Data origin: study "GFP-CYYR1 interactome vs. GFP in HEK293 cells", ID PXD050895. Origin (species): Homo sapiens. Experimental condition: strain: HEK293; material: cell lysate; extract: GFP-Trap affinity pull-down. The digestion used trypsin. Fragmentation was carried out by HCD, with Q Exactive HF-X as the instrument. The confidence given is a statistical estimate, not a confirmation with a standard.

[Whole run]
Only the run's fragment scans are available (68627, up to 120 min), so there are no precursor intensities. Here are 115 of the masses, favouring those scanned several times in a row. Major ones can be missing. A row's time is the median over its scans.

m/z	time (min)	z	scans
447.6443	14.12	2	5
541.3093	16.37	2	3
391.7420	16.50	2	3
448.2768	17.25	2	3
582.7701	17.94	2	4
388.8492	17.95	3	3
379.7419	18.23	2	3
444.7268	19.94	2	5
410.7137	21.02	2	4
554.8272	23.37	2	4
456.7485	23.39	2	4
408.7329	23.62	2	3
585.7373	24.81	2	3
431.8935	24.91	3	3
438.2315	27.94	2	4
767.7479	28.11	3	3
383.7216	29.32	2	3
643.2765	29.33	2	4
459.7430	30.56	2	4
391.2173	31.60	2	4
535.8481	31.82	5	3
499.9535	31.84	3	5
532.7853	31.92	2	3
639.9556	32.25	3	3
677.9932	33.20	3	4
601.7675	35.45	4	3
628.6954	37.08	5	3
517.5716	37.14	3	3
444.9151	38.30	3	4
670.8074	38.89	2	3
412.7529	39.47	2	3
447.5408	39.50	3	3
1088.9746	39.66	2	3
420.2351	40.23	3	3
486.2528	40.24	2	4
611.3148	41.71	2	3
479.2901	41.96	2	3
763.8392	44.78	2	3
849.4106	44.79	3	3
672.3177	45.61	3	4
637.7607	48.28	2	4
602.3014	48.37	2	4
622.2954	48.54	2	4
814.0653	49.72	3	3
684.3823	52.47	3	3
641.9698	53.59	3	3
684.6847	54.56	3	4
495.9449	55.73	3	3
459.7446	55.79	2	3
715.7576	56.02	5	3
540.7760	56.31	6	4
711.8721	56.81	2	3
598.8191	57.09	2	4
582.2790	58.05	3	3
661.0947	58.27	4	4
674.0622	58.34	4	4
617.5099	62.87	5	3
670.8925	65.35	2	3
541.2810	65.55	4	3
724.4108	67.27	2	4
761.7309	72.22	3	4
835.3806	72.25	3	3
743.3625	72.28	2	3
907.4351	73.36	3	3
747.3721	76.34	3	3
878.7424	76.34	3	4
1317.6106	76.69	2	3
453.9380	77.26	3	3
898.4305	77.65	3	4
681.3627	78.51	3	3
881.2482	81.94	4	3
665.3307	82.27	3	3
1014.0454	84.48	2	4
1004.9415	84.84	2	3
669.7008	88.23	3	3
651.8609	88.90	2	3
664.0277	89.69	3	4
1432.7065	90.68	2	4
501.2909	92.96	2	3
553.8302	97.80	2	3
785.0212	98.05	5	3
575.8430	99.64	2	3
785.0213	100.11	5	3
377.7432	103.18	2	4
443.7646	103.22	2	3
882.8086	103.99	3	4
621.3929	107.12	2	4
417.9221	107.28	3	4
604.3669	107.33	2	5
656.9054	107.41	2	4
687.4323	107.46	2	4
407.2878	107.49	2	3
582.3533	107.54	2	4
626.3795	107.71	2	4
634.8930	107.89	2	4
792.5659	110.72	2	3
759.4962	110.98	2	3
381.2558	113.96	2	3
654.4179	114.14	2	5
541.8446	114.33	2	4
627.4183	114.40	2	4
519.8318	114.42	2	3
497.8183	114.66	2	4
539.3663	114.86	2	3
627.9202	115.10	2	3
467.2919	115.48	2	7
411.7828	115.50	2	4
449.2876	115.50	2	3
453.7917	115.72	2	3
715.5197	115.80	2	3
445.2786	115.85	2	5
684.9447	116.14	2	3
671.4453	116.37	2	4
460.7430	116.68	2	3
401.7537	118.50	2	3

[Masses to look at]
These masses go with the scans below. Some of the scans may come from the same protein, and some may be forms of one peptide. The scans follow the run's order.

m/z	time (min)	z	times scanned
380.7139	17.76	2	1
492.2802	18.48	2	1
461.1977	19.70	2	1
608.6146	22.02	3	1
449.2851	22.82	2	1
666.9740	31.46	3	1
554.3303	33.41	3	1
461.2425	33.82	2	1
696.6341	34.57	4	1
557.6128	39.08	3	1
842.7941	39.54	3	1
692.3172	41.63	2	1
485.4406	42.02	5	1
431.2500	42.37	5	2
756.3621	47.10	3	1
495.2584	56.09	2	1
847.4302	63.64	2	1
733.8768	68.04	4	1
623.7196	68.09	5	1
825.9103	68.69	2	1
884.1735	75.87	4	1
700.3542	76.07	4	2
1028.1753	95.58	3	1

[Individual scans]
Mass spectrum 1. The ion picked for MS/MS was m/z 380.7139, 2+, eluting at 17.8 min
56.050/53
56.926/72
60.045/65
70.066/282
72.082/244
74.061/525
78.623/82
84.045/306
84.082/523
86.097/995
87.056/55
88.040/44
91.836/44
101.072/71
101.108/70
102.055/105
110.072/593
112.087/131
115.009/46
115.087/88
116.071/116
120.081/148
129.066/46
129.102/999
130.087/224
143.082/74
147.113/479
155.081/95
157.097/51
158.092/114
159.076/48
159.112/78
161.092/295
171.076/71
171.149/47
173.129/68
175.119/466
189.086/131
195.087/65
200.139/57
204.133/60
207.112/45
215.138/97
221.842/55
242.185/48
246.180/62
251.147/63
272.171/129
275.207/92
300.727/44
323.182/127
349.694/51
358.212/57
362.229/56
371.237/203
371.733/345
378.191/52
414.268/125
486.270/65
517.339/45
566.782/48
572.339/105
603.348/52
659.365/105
Candidates:
1. TSGTPAVK (0.98)
Source protein: SH3 and PX domain-containing protein 2A (SH3PXD2A, Q5TCZ1)
Ions assigned: y1-H2O = 129.102 | a1 = 74.061 | immonium K-NH3 = 84.082 | y1 = 147.113 | a2 = 161.092 | immonium P = 70.066 | immonium V = 72.082 | y1-NH3 = 130.087 | b2 = 189.086 | y4 = 414.268 | y6 = 572.339 | y7 = 659.365 | b2-H2O = 171.076 | immonium K = 101.108 | immonium S = 60.045 | y2 = 246.180

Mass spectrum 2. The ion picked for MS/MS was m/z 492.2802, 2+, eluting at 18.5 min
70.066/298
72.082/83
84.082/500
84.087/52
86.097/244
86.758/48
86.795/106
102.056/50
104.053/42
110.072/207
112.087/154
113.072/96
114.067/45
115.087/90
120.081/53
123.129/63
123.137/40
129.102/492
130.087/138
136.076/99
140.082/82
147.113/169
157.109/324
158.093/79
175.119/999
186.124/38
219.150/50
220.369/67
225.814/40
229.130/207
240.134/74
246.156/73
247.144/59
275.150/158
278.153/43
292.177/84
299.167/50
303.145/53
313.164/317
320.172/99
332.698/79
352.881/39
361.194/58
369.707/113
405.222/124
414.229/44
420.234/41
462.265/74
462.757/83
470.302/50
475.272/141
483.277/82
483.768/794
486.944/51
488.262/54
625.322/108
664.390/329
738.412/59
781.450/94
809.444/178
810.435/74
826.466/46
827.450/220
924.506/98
Candidates:
1. RYPAHLAR (0.99)
Source protein: dCTP pyrophosphatase 1 (DCTPP1, Q9H773)
Ions assigned: y1 = 175.119 | precursor-NH3²⁺ = 483.768 | y6 = 664.390 | y1-H2O = 157.109 | b5²⁺ = 313.164 | immonium P = 70.066 | immonium L/I = 86.097 | y7 = 827.450 | immonium H = 110.072 | y2-NH3 = 229.130 | b7 = 809.444 | immonium R-NH3 = 112.087 | b7²⁺ = 405.222 | b6²⁺ = 369.707 | b5 = 625.322 | immonium Y = 136.076 | b2 = 320.172 | a7 = 781.450 | a2 = 292.177 | precursor-H2O²⁺ = 483.277 | y1-NH3 = 158.093 | y6²⁺ = 332.698 | y7-NH3 = 810.435 | y2 = 246.156 | b6 = 738.412 | b6-NH3²⁺ = 361.194 | b4 = 488.262 | b2-NH3 = 303.145 | y7²⁺ = 414.229

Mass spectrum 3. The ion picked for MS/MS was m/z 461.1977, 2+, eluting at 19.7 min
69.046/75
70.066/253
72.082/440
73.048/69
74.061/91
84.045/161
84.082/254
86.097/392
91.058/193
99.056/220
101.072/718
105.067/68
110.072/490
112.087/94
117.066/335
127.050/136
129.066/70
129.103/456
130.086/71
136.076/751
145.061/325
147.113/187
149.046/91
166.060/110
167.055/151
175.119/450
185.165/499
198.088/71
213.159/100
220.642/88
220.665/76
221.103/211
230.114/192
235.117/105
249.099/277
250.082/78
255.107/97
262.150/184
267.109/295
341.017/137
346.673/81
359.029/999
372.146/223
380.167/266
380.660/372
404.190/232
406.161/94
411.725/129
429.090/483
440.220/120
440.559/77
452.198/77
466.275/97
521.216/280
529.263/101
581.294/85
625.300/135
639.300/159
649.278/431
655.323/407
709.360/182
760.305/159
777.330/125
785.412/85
Candidates:
1. AGSGQDQCR (0.50)
Source protein: Membrane-associated guanylate kinase, WW and PDZ domain-containing protein 3 (MAGI3, Q5TCQ9), if the peptide is right
Ions assigned: a2 = 101.072 | y1 = 175.119 | y5 = 649.278 | y4 = 521.216 | immonium Q-NH3 = 84.045 | b4-H2O = 255.107 | immonium R-NH3 = 112.087 | precursor-H2O²⁺ = 452.198 | b3-H2O = 198.088 | b2 = 129.066

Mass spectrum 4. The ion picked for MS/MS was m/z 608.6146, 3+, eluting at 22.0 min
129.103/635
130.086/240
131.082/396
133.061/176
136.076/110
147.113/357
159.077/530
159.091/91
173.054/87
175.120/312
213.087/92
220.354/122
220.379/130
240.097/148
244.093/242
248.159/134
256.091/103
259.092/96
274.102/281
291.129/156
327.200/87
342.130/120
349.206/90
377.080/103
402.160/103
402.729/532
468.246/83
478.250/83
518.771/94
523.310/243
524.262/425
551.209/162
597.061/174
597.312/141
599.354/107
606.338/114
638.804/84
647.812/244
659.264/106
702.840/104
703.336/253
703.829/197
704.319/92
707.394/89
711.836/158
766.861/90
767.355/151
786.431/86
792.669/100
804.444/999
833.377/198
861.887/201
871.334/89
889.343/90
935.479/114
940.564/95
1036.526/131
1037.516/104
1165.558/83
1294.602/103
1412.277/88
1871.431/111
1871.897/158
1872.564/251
Candidates:
1. TGDQQEETMPTKETTK (0.99)
Source protein: Mitotic checkpoint serine/threonine-protein kinase BUB1 beta (BUB1B, O60566)
Ions assigned: y7 = 804.444 | y1-H2O = 129.103 | y7²⁺ = 402.729 | b2 = 159.077 | a2 = 131.082 | y1 = 147.113 | b3 = 274.102 | y12-NH3²⁺ = 703.336 | y11²⁺ = 647.812 | internal DQ = 244.093 | y1-NH3 = 130.086 | y15²⁺ = 861.887 | y14²⁺ = 833.377 | y12²⁺ = 711.836 | y13-NH3²⁺ = 767.355 | y2 = 248.159 | y9 = 1036.526 | y5 = 606.338 | y8 = 935.479 | b6 = 659.264 | y12-H2O²⁺ = 702.840 | b4 = 402.160 | y11 = 1294.602 | b3-H2O = 256.091 | internal EE = 259.092 | y9²⁺ = 518.771 | y3 = 349.206 | y13-H2O²⁺ = 766.861 | b8 = 889.343 | y6 = 707.394 | b8-H2O = 871.334 | internal PTK = 327.200 | internal GD = 173.054 | y7-H2O = 786.431 | y11-H2O²⁺ = 638.804 | y4 = 478.250 | y8²⁺ = 468.246 | y10 = 1165.558

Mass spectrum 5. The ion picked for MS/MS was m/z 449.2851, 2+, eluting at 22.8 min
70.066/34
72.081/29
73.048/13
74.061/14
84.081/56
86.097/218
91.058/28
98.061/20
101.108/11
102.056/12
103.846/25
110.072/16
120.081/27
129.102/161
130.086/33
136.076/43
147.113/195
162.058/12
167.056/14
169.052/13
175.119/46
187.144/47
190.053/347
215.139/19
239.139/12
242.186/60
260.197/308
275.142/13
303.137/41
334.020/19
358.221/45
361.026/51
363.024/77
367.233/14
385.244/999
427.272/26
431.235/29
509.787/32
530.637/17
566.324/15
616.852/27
Candidates:
1. TARAPIIR (0.60)
Source protein: Mitotic checkpoint serine/threonine-protein kinase BUB1 beta (BUB1B, O60566), if the peptide is right
Ions assigned: immonium L/I = 86.097 | y1 = 175.119 | immonium P = 70.066 | a1 = 74.061

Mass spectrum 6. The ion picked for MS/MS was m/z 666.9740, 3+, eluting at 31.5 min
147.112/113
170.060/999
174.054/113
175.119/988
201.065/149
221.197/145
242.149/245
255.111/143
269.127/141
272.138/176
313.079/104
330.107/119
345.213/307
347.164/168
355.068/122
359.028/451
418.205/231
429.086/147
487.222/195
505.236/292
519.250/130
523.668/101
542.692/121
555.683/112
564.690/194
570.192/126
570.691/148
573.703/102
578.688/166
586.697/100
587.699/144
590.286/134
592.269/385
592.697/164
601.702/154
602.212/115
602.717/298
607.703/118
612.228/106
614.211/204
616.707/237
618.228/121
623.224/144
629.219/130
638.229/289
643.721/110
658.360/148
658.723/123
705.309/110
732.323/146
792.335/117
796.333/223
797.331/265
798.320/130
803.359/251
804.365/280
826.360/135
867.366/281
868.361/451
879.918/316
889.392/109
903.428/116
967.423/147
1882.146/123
Candidates:
1. SGHTLTGDGLNGPSDASEQR (0.90)
Source protein: Membrane-associated guanylate kinase, WW and PDZ domain-containing protein 3 (MAGI3, Q5TCQ9)
Ions assigned: y1 = 175.119 | b16-NH3²⁺ = 732.323 | b9 = 826.360 | y5 = 590.286 | y4 = 519.250 | y7 = 792.335 | y6 = 705.309 | y8 = 889.392

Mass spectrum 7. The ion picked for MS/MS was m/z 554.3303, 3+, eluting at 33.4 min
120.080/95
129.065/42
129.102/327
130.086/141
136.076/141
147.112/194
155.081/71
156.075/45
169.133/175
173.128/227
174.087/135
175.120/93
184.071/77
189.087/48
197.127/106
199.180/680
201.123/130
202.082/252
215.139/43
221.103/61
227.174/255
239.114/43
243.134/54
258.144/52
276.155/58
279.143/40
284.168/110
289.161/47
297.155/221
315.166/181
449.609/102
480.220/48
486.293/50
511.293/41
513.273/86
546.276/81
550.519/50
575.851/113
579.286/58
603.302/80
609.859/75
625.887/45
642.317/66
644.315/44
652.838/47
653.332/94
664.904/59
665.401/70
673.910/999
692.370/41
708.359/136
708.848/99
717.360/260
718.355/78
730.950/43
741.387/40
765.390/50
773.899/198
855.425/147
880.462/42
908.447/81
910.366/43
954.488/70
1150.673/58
Candidates:
1. NSIPVSPVRPKPIEK (0.90)
Source protein: SH3 and PX domain-containing protein 2A (SH3PXD2A, Q5TCZ1)
Ions assigned: y12²⁺ = 673.910 | y1-H2O = 129.102 | b2 = 202.082 | b3-H2O = 297.155 | y1 = 147.112 | b3 = 315.166 | y1-NH3 = 130.086 | a2 = 174.087 | y10²⁺ = 575.851 | y12³⁺ = 449.609 | b2-H2O = 184.071 | y12-NH3²⁺ = 665.401 | y12-H2O²⁺ = 664.904 | y2 = 276.155 | y2-H2O = 258.144 | y4 = 486.293 | b5 = 511.293

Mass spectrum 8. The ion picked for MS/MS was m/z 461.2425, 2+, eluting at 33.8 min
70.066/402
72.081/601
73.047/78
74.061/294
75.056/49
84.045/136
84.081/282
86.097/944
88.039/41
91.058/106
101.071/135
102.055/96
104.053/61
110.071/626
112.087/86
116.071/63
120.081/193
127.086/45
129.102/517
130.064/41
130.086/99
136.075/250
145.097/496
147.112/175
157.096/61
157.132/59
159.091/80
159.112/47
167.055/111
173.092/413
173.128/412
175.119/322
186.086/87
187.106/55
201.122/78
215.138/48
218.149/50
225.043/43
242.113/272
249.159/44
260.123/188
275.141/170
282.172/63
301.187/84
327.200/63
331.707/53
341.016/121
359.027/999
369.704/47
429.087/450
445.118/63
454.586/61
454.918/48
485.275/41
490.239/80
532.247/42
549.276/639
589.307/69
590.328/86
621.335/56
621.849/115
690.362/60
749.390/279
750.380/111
Candidates:
1. TASLPGYGR (0.98)
Source protein: Actin-binding LIM protein 1 (ABLIM1, O14639)
Ions assigned: immonium L/I = 86.097 | y5 = 549.276 | a2 = 145.097 | b2 = 173.092 | immonium P = 70.066 | y1 = 175.119 | a1 = 74.061 | y7 = 749.390 | b3-H2O = 242.113 | immonium Y = 136.075 | b3 = 260.123 | y5²⁺ = 275.141 | immonium R-NH3 = 112.087 | y5-NH3 = 532.247

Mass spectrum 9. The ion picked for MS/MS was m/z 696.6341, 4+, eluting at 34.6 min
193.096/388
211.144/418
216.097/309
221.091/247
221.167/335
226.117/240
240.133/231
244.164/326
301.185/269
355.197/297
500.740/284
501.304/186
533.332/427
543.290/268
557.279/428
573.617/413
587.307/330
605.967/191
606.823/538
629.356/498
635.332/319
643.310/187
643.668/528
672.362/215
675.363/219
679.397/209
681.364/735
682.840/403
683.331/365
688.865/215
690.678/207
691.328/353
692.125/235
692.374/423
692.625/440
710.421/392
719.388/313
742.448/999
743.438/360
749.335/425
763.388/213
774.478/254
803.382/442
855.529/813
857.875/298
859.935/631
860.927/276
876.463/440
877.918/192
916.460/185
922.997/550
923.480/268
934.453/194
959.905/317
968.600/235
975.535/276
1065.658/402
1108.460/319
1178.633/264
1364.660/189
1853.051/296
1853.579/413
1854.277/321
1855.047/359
Candidates:
1. TRTSSSETEEKKPEKPLILQSLGPK (0.99)
Source protein: CD2-associated protein (CD2AP, Q9Y5K6)
Ions assigned: y7 = 742.448 | y8 = 855.529 | b18³⁺ = 681.364 | b15²⁺ = 859.935 | b17³⁺ = 643.668 | y6 = 629.356 | precursor-NH3⁴⁺+i = 692.625 | y10²⁺ = 533.332 | b7 = 749.335 | precursor-NH3⁴⁺ = 692.374 | internal PL = 211.144 | b15³⁺ = 573.617 | b12²⁺ = 682.840 | y10 = 1065.658 | y13²⁺ = 710.421 | y2 = 244.164 | b10 = 1108.460 | internal QS = 216.097 | internal KPE = 355.197 | y3 = 301.185 | y14²⁺ = 774.478 | y9 = 968.600 | precursor-H2O⁴⁺ = 692.125 | b16³⁺ = 605.967 | b12 = 1364.660 | y5 = 501.304

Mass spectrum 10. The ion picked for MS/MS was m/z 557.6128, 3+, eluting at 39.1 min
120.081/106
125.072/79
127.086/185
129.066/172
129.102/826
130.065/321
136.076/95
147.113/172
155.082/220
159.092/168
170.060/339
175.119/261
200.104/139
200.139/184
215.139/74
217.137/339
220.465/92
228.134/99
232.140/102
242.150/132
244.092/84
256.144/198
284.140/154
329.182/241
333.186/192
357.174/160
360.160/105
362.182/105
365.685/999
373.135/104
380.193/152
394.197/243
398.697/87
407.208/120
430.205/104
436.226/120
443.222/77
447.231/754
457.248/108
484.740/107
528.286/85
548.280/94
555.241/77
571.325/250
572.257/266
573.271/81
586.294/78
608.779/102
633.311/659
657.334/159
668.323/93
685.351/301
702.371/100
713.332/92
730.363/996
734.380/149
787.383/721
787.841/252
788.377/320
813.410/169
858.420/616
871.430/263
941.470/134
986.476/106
Candidates:
1. AKENELQAGPWNTGR (0.98)
Source protein: Mitotic checkpoint serine/threonine-protein kinase BUB1 beta (BUB1B, O60566)
Ions assigned: y6²⁺ = 365.685 | y6 = 730.363 | y4 = 447.231 | y7 = 787.383 | y5 = 633.311 | y8 = 858.420 | b6 = 685.351 | y1 = 175.119 | y7²⁺ = 394.197 | b3 = 329.182 | internal GP = 155.082 | internal PW-CO = 256.144 | y3 = 333.186 | internal GP-CO = 127.086 | b2 = 200.139 | internal AG = 129.066 | b7 = 813.410 | immonium W = 159.092 | y6-NH3²⁺ = 357.174 | internal PW = 284.140 | internal QA = 200.104 | b9 = 941.470 | internal LQ = 242.150 | b7²⁺ = 407.208 | y9-H2O²⁺ = 484.740 | y9 = 986.476 | y4-NH3 = 430.205 | internal ENE = 373.135 | y2 = 232.140 | b6-NH3 = 668.323 | y6-NH3 = 713.332 | b7-NH3²⁺ = 398.697 | internal EN = 244.092 | b5-NH3 = 555.241 | b4 = 443.222

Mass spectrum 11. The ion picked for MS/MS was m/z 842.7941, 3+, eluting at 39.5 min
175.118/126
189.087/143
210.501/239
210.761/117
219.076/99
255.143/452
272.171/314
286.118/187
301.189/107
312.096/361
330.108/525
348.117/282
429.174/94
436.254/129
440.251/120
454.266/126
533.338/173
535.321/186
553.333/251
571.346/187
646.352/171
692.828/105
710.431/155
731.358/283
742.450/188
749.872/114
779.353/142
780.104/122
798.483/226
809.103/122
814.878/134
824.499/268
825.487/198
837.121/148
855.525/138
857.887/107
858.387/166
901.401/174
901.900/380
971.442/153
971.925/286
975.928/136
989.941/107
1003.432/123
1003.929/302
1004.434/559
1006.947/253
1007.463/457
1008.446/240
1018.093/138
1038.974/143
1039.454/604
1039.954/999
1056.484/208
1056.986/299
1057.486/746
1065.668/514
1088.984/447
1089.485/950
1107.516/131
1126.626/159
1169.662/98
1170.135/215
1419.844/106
Compared with scan 9, the neutral mass is about 257.15 Da lighter. Recurring here: that scan's y3, y7, y8, y10, y10²⁺ and y13²⁺. Shifted by that mass, divided by the ion's charge: that scan's b12 to 1107.516 (b10 here), b15²⁺ to 731.358 (b13²⁺ here).
Candidates:
1. TSSSETEEKKPEKPLILQSLGPK (0.90)
Source protein: CD2-associated protein (CD2AP, Q9Y5K6)
Ions assigned: y10 = 1065.668 | b13²⁺ = 731.358 | y7 = 742.450 | y10²⁺ = 533.338 | y13²⁺ = 710.431 | precursor-NH3³⁺ = 837.121 | b2 = 189.087 | y8 = 855.525 | y18²⁺ = 1018.093 | b10 = 1107.516 | y21³⁺ = 780.104 | y3 = 301.189 | y13 = 1419.844

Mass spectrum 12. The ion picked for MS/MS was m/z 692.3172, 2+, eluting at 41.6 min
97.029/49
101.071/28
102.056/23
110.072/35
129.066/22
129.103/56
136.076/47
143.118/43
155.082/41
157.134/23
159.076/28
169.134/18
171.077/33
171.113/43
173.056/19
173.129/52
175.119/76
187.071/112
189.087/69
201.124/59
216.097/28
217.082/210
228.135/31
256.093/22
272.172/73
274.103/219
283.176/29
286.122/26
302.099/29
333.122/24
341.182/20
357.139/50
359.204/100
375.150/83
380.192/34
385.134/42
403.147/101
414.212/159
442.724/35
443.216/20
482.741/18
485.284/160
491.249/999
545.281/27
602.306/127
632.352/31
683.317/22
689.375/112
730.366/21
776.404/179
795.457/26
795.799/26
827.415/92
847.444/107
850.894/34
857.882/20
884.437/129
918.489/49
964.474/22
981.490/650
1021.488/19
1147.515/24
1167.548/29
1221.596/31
Candidates:
1. TDGEPGPQGWSPR (0.99)
Source protein: dCTP pyrophosphatase 1 (DCTPP1, Q9H773)
Ions assigned: y9²⁺ = 491.249 | y9 = 981.490 | b3 = 274.103 | b2 = 217.082 | y7²⁺ = 414.212 | y8 = 884.437 | y5 = 602.306 | internal GE = 187.071 | b4 = 403.147 | y3 = 359.204 | y7 = 827.415 | a4 = 375.150 | y1 = 175.119 | y2 = 272.172 | a2 = 189.087 | b4-H2O = 385.134 | internal PG = 155.082 | y8²⁺ = 442.724 | internal PGPQ = 380.192 | internal DGE = 302.099 | y11 = 1167.548 | immonium Q = 101.071 | internal GE-CO = 159.076 | y4 = 545.281 | immonium E = 102.056 | b3-H2O = 256.093 | precursor-H2O²⁺ = 683.317 | y6 = 730.366 | internal DG = 173.056 | y9-NH3²⁺ = 482.741

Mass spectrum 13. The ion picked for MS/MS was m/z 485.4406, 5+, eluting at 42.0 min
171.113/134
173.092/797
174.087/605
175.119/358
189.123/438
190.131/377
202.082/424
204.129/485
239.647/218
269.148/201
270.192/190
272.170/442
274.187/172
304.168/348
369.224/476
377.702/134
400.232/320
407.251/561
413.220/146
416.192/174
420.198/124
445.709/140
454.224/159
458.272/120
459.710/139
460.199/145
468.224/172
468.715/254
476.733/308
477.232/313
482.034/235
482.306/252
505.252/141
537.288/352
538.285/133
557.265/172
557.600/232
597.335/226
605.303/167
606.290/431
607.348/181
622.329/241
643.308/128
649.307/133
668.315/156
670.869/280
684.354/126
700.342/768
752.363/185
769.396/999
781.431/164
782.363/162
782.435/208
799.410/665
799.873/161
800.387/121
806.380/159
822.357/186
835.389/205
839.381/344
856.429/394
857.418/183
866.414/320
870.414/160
Candidates:
1. RLHAEFAAERDWEQFHQPR (0.99)
Source protein: dCTP pyrophosphatase 1 (DCTPP1, Q9H773)
Ions assigned: b3 = 407.251 | b3²⁺ = 204.129 | y2 = 272.170 | y14³⁺ = 606.290 | y1 = 175.119 | y4 = 537.288 | b5²⁺ = 304.168 | y3 = 400.232 | precursor-NH3⁵⁺ = 482.034 | y13³⁺+i = 557.600 | b4²⁺ = 239.647 | y13²⁺ = 835.389 | y4²⁺ = 269.148 | b2 = 270.192 | y13³⁺ = 557.265 | y12²⁺ = 799.873 | b14²⁺ = 870.414 | b13²⁺ = 806.380 | b7²⁺ = 413.220 | b6²⁺ = 377.702 | y15³⁺ = 649.307 | y5 = 684.354

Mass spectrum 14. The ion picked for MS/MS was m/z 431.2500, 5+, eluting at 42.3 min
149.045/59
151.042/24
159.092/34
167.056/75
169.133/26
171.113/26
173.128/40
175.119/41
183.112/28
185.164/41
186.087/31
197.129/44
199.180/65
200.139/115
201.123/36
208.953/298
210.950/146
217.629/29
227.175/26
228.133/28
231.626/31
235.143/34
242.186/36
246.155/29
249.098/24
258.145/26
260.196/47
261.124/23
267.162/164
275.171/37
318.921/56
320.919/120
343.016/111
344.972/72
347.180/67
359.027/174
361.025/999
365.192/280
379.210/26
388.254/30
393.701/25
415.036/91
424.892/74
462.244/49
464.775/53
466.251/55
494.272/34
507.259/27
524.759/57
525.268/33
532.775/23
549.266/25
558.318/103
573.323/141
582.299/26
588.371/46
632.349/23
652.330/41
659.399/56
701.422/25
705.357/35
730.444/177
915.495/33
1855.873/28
Candidates:
1. ILKLPKEEDSANLKPSELK (0.90)
Source protein: CD2-associated protein (CD2AP, Q9Y5K6)
Ions assigned: y5 = 573.323 | a2 = 199.180 | y8²⁺ = 464.775 | y2 = 260.196 | y2-H2O = 242.186 | b3-H2O²⁺ = 169.133 | b2 = 227.175 | y6 = 701.422
Likely also present: HINPVAASLIQK/3 at m/z 430.92, with y2 = 275.171 | b3 = 365.192 | y3 = 388.254 | b4 = 462.244 | y5 = 588.371 | b6 = 632.349 | y7 = 730.444

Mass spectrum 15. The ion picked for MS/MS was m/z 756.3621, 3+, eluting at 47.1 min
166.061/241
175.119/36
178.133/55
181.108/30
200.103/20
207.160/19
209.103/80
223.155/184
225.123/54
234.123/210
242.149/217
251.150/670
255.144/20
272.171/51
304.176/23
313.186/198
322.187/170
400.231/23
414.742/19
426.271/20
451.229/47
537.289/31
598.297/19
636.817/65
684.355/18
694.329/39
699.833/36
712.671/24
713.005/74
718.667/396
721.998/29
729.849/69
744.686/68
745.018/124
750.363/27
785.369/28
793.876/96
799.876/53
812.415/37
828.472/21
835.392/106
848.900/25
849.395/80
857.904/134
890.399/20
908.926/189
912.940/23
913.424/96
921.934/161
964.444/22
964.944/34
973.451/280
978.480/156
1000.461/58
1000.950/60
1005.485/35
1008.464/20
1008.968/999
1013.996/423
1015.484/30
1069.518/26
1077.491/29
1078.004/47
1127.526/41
Compared with scan 13, the neutral mass is about 156.10 Da lighter. The peaks in common include scan 13's y1, y2, y3, y4, y5, y12²⁺ and y13²⁺. Moved by the same mass: that scan's b3 to 251.150 (b2 here).
Candidates:
1. LHAEFAAERDWEQFHQPR (0.99)
Source protein: dCTP pyrophosphatase 1 (DCTPP1, Q9H773)
Ions assigned: y16²⁺ = 1008.968 | b2 = 251.150 | y17³⁺ = 718.667 | y15²⁺ = 973.451 | y14²⁺ = 908.926 | a2 = 223.155 | b3 = 322.187 | y13²⁺ = 835.392 | internal HA = 209.103 | y16-NH3²⁺ = 1000.461 | y12²⁺ = 799.876 | y2 = 272.171 | b4 = 451.229 | y8 = 1127.526 | y6 = 812.415 | y10²⁺ = 699.833 | y1 = 175.119 | y15-NH3²⁺ = 964.944 | y4 = 537.289 | internal HA-CO = 181.108 | y17²⁺ = 1077.491 | precursor-H2O³⁺ = 750.363 | y3 = 400.231 | b3-H2O = 304.176 | y15-H2O²⁺ = 964.444 | y2-NH3 = 255.144 | b5 = 598.297 | y5 = 684.355

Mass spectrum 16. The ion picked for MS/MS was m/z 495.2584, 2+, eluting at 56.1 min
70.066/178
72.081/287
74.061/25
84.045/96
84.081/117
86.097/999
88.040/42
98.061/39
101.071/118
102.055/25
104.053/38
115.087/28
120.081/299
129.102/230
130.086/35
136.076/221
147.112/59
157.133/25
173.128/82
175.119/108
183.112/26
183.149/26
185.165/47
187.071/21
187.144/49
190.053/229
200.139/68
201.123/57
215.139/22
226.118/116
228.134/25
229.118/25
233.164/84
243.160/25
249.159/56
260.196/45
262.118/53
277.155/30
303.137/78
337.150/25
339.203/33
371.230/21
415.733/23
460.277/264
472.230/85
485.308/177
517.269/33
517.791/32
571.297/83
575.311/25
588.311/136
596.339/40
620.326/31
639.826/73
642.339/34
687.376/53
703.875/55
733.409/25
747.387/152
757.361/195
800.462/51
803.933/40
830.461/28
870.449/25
Candidates:
1. [+42.0106]-M[+15.9949]LVAAAAER (0.99)
Source protein: Methyltransferase-like 26 (METTL26, Q96S19)
Ions assigned: immonium L/I = 86.097 | immonium V = 72.081 | b1 = 190.053 | y6 = 588.311 | y1 = 175.119 | immonium E-H2O = 84.045 | b2 = 303.137 | y7 = 687.376 | y8 = 800.462 | immonium M = 104.053 | y5 = 517.269 | immonium E = 102.055
Likely also present: RWEVADLQPQLK/3 at m/z 494.94, with y1 = 147.112 | y2 = 260.196 | b3 = 472.230 | y4 = 485.308 | b4 = 571.297 | b5 = 642.339 | b6 = 757.361 | b7 = 870.449

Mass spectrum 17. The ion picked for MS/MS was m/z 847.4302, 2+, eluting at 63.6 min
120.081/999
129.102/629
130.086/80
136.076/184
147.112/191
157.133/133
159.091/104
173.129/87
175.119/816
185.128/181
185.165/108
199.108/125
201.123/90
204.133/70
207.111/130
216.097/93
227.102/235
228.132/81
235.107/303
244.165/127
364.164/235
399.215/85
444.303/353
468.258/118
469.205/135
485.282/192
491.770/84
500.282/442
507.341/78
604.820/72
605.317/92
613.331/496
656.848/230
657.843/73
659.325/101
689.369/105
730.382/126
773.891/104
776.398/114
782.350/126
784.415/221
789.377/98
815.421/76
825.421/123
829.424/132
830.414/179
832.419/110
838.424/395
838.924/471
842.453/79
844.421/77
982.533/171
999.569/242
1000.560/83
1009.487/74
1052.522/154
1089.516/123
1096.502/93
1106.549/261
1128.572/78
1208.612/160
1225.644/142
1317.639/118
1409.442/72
Candidates:
1. FSFSPEPTLEDIRR (0.99)
Source protein: dCTP pyrophosphatase 1 (DCTPP1, Q9H773)
Ions assigned: immonium F = 120.081 | y1 = 175.119 | y10²⁺ = 613.331 | precursor-NH3²⁺ = 838.924 | y8²⁺ = 500.282 | precursor-H2O²⁺ = 838.424 | y3 = 444.303 | b2 = 235.107 | y8 = 999.569 | b3-H2O = 364.164 | internal PE = 227.102 | y11²⁺ = 656.848 | y8-NH3 = 982.533 | y10-NH3 = 1208.612 | y10 = 1225.644 | b4 = 469.205 | a2 = 207.111 | y12²⁺ = 730.382 | internal PT = 199.108 | y13²⁺ = 773.891 | y10-NH3²⁺+i = 605.317 | y8-NH3²⁺ = 491.770 | y10-NH3²⁺ = 604.820

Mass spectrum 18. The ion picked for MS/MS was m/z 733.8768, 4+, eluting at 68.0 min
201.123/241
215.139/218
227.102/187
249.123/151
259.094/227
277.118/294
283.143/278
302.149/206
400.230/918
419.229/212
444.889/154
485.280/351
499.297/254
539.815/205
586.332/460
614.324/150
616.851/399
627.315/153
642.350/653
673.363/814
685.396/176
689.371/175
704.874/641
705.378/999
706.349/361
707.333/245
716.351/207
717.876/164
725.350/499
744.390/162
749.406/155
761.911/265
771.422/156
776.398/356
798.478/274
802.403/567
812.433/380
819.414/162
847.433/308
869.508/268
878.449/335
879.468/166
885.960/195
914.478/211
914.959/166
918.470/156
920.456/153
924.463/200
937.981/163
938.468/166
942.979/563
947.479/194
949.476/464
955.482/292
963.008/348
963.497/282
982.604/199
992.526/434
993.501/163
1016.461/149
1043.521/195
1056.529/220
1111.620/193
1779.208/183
Candidates:
1. VSRQTLLALEKEEEEEVFESSVPQR (0.99)
Source protein: Mitotic checkpoint serine/threonine-protein kinase BUB1 beta (BUB1B, O60566)
Ions assigned: y3 = 400.230 | y6 = 673.363 | y7 = 802.403 | b16²⁺ = 942.979 | y8 = 949.476 | y5 = 586.332 | b17²⁺ = 992.526 | b15²⁺ = 878.449 | b7 = 798.478 | b8 = 869.508 | y4 = 499.297 | b9 = 982.604 | b6 = 685.396 | b13²⁺ = 749.406

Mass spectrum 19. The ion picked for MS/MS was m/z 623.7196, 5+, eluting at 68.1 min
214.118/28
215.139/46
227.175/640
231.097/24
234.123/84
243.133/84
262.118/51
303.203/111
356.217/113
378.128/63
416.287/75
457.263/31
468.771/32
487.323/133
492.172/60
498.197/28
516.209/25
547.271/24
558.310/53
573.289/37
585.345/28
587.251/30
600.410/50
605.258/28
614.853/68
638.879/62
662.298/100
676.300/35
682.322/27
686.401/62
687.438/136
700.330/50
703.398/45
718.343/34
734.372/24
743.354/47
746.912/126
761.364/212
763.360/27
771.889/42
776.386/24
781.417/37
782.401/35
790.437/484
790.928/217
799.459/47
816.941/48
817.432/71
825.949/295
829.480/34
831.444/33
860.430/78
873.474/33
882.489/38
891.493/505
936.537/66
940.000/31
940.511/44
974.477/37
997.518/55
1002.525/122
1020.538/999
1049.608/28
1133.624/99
Candidates:
1. TSKETDVVNFDDIASSENLLHLTANRPK (0.99)
Source protein: CD2-associated protein (CD2AP, Q9Y5K6)
Ions assigned: y14²⁺ = 790.437 | y15²⁺ = 825.949 | b7 = 761.364 | y13²⁺ = 746.912 | b6 = 662.298 | b8 = 860.430 | y15-NH3²⁺ = 817.432 | y8 = 936.537 | internal FDD = 378.128 | y6 = 686.401 | y11²⁺ = 638.879 | internal NFDD = 492.172 | y18²⁺ = 997.518 | y15-H2O²⁺ = 816.941 | b7-H2O = 743.354 | y12²⁺ = 703.398 | y16²⁺ = 882.489 | b9 = 974.477 | y14-H2O²⁺ = 781.417 | b12²⁺ = 676.300 | y8²⁺ = 468.771 | y17²⁺ = 940.000 | y5 = 585.345 | y9 = 1049.608 | b5 = 547.271
Likely also present: LLETCSIALVGK/2 at m/z 623.86, with b2 = 227.175 | y3 = 303.203 | b3 = 356.217 | y4 = 416.287 | b4 = 457.263 | y5 = 487.323 | y6 = 600.410 | y7 = 687.438 | y9 = 891.493 | y10 = 1020.538 | y11 = 1133.624

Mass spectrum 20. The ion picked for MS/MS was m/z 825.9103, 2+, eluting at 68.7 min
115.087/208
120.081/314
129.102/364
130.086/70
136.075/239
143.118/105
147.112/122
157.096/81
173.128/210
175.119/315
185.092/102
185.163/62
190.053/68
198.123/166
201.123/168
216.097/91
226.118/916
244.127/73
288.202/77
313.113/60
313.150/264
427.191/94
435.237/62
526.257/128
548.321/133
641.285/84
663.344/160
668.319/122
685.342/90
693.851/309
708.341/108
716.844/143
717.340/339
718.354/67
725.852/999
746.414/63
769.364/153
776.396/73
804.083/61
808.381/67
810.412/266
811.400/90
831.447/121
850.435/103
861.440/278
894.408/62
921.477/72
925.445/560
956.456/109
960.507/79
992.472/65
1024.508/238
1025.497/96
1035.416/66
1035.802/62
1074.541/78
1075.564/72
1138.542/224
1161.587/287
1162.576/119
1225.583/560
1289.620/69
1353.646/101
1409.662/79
Candidates:
1. ISPQSNVDFDLM[+15.9949]LR (0.99)
Source protein: Methyltransferase-like 26 (METTL26, Q96S19)
Ions assigned: y12²⁺ = 725.852 | internal PQ = 226.118 | y7 = 925.445 | y10 = 1225.583 | y12-NH3²⁺ = 717.340 | y1 = 175.119 | immonium F = 120.081 | y12-CH4SO²⁺ = 693.851 | y10-CH4SO = 1161.587 | y7-CH4SO = 861.440 | y6 = 810.412 | internal SPQ = 313.150 | y8 = 1024.508 | y9 = 1138.542 | a2 = 173.128 | b2 = 201.123 | internal PQ-CO = 198.123 | y5 = 663.344 | y13²⁺ = 769.364 | y12-H2O²⁺ = 716.844 | y4 = 548.321 | internal PQSNV = 526.257 | y11-H2O²⁺ = 668.319 | internal SP = 185.092 | y11 = 1353.646 | internal PQSN = 427.191 | internal QS = 216.097 | internal PQSNVD = 641.285 | internal SP-CO = 157.096 | y8-CH4SO = 960.507 | y2 = 288.202 | y6-CH4SO = 746.414 | y3 = 435.237

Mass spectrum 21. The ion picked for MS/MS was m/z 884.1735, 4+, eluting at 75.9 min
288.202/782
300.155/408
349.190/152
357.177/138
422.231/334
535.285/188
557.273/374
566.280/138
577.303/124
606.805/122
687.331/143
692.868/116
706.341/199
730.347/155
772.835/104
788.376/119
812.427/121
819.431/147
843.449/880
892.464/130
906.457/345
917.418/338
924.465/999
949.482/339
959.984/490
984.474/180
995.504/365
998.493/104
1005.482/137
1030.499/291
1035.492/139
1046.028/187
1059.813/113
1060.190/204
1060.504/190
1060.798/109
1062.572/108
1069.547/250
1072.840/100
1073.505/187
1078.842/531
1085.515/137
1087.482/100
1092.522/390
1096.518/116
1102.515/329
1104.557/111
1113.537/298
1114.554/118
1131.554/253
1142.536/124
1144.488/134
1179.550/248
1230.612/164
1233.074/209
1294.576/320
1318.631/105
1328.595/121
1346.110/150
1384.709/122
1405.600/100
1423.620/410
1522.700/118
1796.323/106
Candidates:
1. [+42.0106]-SVAGGEIRGDTGGEDTAAPGRFSFSPEPTLEDIR (0.90)
Source protein: dCTP pyrophosphatase 1 (DCTPP1, Q9H773)
Ions assigned: y16²⁺ = 924.465 | y7 = 843.449 | y2 = 288.202 | y31³⁺ = 1078.842 | y17²⁺ = 959.984 | b3 = 300.155 | y18²⁺ = 995.504 | y7²⁺ = 422.231 | y32³⁺ = 1102.515 | y9 = 1069.547 | b25²⁺ = 1233.074 | y9²⁺ = 535.285 | y19²⁺ = 1046.028 | b10 = 984.474 | b27²⁺ = 1346.110 | y12-NH3²⁺ = 687.331 | b4 = 357.177 | b11 = 1085.515 | b12 = 1142.536 | b8 = 812.427 | b14 = 1328.595 | b16²⁺ = 772.835

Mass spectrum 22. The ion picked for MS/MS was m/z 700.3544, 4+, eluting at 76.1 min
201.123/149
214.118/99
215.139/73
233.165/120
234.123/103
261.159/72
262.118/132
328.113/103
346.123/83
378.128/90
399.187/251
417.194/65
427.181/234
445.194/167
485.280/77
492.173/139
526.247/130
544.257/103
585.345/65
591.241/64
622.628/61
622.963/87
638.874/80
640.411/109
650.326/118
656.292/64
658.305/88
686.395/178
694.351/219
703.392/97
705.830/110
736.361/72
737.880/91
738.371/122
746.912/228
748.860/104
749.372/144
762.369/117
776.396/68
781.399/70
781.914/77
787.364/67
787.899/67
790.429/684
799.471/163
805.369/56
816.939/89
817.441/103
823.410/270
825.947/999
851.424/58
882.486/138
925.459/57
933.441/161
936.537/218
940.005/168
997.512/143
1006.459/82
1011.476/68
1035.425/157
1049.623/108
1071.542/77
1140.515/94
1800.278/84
Against scan 19, the neutral mass is about 316.17 Da lighter. Shared peaks include that scan's y11²⁺, y12²⁺, y13²⁺, y14²⁺, y15²⁺, y16²⁺, y17²⁺ and y18²⁺. Moved by the same mass: that scan's b6 to 346.123 (b3 here), b7 to 445.194 (b4 here), b8 to 544.257 (b5 here), b9 to 658.305 (b6 here).
Candidates:
1. ETDVVNFDDIASSENLLHLTANRPK (0.99)
Source protein: CD2-associated protein (CD2AP, Q9Y5K6)
Ions assigned: y15²⁺ = 825.947 | y14²⁺ = 790.429 | b4-H2O = 427.181 | y13²⁺ = 746.912 | y8 = 936.537 | y6 = 686.395 | y17²⁺ = 940.005 | b4 = 445.194 | y7 = 799.471 | b9 = 1035.425 | y18²⁺ = 997.512 | internal NFDD = 492.173 | y16²⁺ = 882.486 | internal NF = 262.118 | b5-H2O = 526.247 | y9 = 1049.623 | internal NF-CO = 234.123 | b3-H2O = 328.113 | b5 = 544.257 | y15-NH3²⁺ = 817.441 | internal VN = 214.118 | y12²⁺ = 703.392 | internal FDD = 378.128 | y15-H2O²⁺ = 816.939 | b6 = 658.305 | b3 = 346.123 | y11²⁺ = 638.874 | y14-NH3²⁺ = 781.914 | internal LT = 215.139 | b7-H2O = 787.364 | a4 = 417.194 | y5 = 585.345 | b7 = 805.369

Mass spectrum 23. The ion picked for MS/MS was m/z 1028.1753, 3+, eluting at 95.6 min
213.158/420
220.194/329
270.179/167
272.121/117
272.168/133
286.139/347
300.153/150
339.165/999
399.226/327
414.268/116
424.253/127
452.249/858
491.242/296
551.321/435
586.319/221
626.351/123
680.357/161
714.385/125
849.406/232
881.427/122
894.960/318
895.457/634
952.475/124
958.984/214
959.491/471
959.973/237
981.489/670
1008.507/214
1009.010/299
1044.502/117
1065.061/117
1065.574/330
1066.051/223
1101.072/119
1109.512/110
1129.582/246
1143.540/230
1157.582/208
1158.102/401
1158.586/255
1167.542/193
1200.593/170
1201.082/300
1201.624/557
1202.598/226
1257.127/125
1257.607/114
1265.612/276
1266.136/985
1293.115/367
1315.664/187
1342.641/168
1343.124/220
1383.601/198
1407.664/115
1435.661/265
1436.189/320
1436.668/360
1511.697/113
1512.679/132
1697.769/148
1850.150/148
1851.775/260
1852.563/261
Against scan 12, the neutral mass is about 1698.88 Da heavier. Shared peaks include that scan's y2, y9, y9²⁺ and y11.
Candidates:
1. LVGEVGELAELFQWKTDGEPGPQGWSPR (0.90)
Source protein: dCTP pyrophosphatase 1 (DCTPP1, Q9H773)
Ions assigned: y9 = 981.489 | b2 = 213.158 | y23²⁺ = 1293.115 | internal VGE = 286.139 | b4 = 399.226 | y9²⁺ = 491.242 | y26²⁺ = 1435.661 | y15²⁺ = 849.406 | y20²⁺ = 1143.540 | y13 = 1383.601 | y11 = 1167.542 | y24²⁺ = 1342.641 | b3 = 270.179 | internal GEL = 300.153 | y15 = 1697.769 | y2 = 272.168 | y14 = 1511.697

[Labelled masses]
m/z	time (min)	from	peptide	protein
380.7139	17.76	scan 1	TSGTPAVK	SH3PXD2A
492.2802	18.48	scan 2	RYPAHLAR	DCTPP1
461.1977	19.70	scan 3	AGSGQDQCR (uncertain)	MAGI3, if the peptide is right
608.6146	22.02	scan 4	TGDQQEETMPTKETTK	BUB1B
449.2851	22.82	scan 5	TARAPIIR (uncertain)	BUB1B, if the peptide is right
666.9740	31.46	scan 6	SGHTLTGDGLNGPSDASEQR	MAGI3
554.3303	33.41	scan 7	NSIPVSPVRPKPIEK	SH3PXD2A
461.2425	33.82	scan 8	TASLPGYGR	ABLIM1
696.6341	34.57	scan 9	TRTSSSETEEKKPEKPLILQSLGPK	CD2AP
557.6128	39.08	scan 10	AKENELQAGPWNTGR	BUB1B
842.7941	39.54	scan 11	TSSSETEEKKPEKPLILQSLGPK	CD2AP
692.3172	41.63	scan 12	TDGEPGPQGWSPR	DCTPP1
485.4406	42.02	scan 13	RLHAEFAAERDWEQFHQPR	DCTPP1
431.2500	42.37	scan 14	ILKLPKEEDSANLKPSELK	CD2AP
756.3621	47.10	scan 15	LHAEFAAERDWEQFHQPR	DCTPP1
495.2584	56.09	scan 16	[+42.0106]-M[+15.9949]LVAAAAER	METTL26
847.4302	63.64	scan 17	FSFSPEPTLEDIRR	DCTPP1
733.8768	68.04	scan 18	VSRQTLLALEKEEEEEVFESSVPQR	BUB1B
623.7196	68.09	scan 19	TSKETDVVNFDDIASSENLLHLTANRPK	CD2AP
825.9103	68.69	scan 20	ISPQSNVDFDLM[+15.9949]LR	METTL26
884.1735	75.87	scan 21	[+42.0106]-SVAGGEIRGDTGGEDTAAPGRFSFSPEPTLEDIR	DCTPP1
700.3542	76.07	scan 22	ETDVVNFDDIASSENLLHLTANRPK	CD2AP
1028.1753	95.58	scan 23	LVGEVGELAELFQWKTDGEPGPQGWSPR	DCTPP1

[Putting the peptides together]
- Scans 1 and 7: 2 peptides of SH3 and PX domain-containing protein 2A (SH3PXD2A, Q5TCZ1). These scans cover residues 960-967 and 1051-1065 of its 1133 residues.
- Scans 2, 12, 13, 15, 17, 21 and 23: 7 peptides of dCTP pyrophosphatase 1 (DCTPP1, Q9H773). These scans cover residues 2-54, 60-87 and 128-135 of its 170 residues.
- Scans 4, 10 and 18: 3 peptides of Mitotic checkpoint serine/threonine-protein kinase BUB1 beta (BUB1B, O60566). These scans cover residues 200-224, 303-317 and 464-479 of its 1050 residues. Scan 5 may belong here too.
- Scans 9, 11, 14, 19 and 22: 5 peptides of CD2-associated protein (CD2AP, Q9Y5K6). These scans cover residues 229-253, 468-495 and 518-536 of its 639 residues.
- Scans 16 and 20: 2 peptides of Methyltransferase-like 26 (METTL26, Q96S19). These scans cover residues 1-9 and 148-161 of its 204 residues.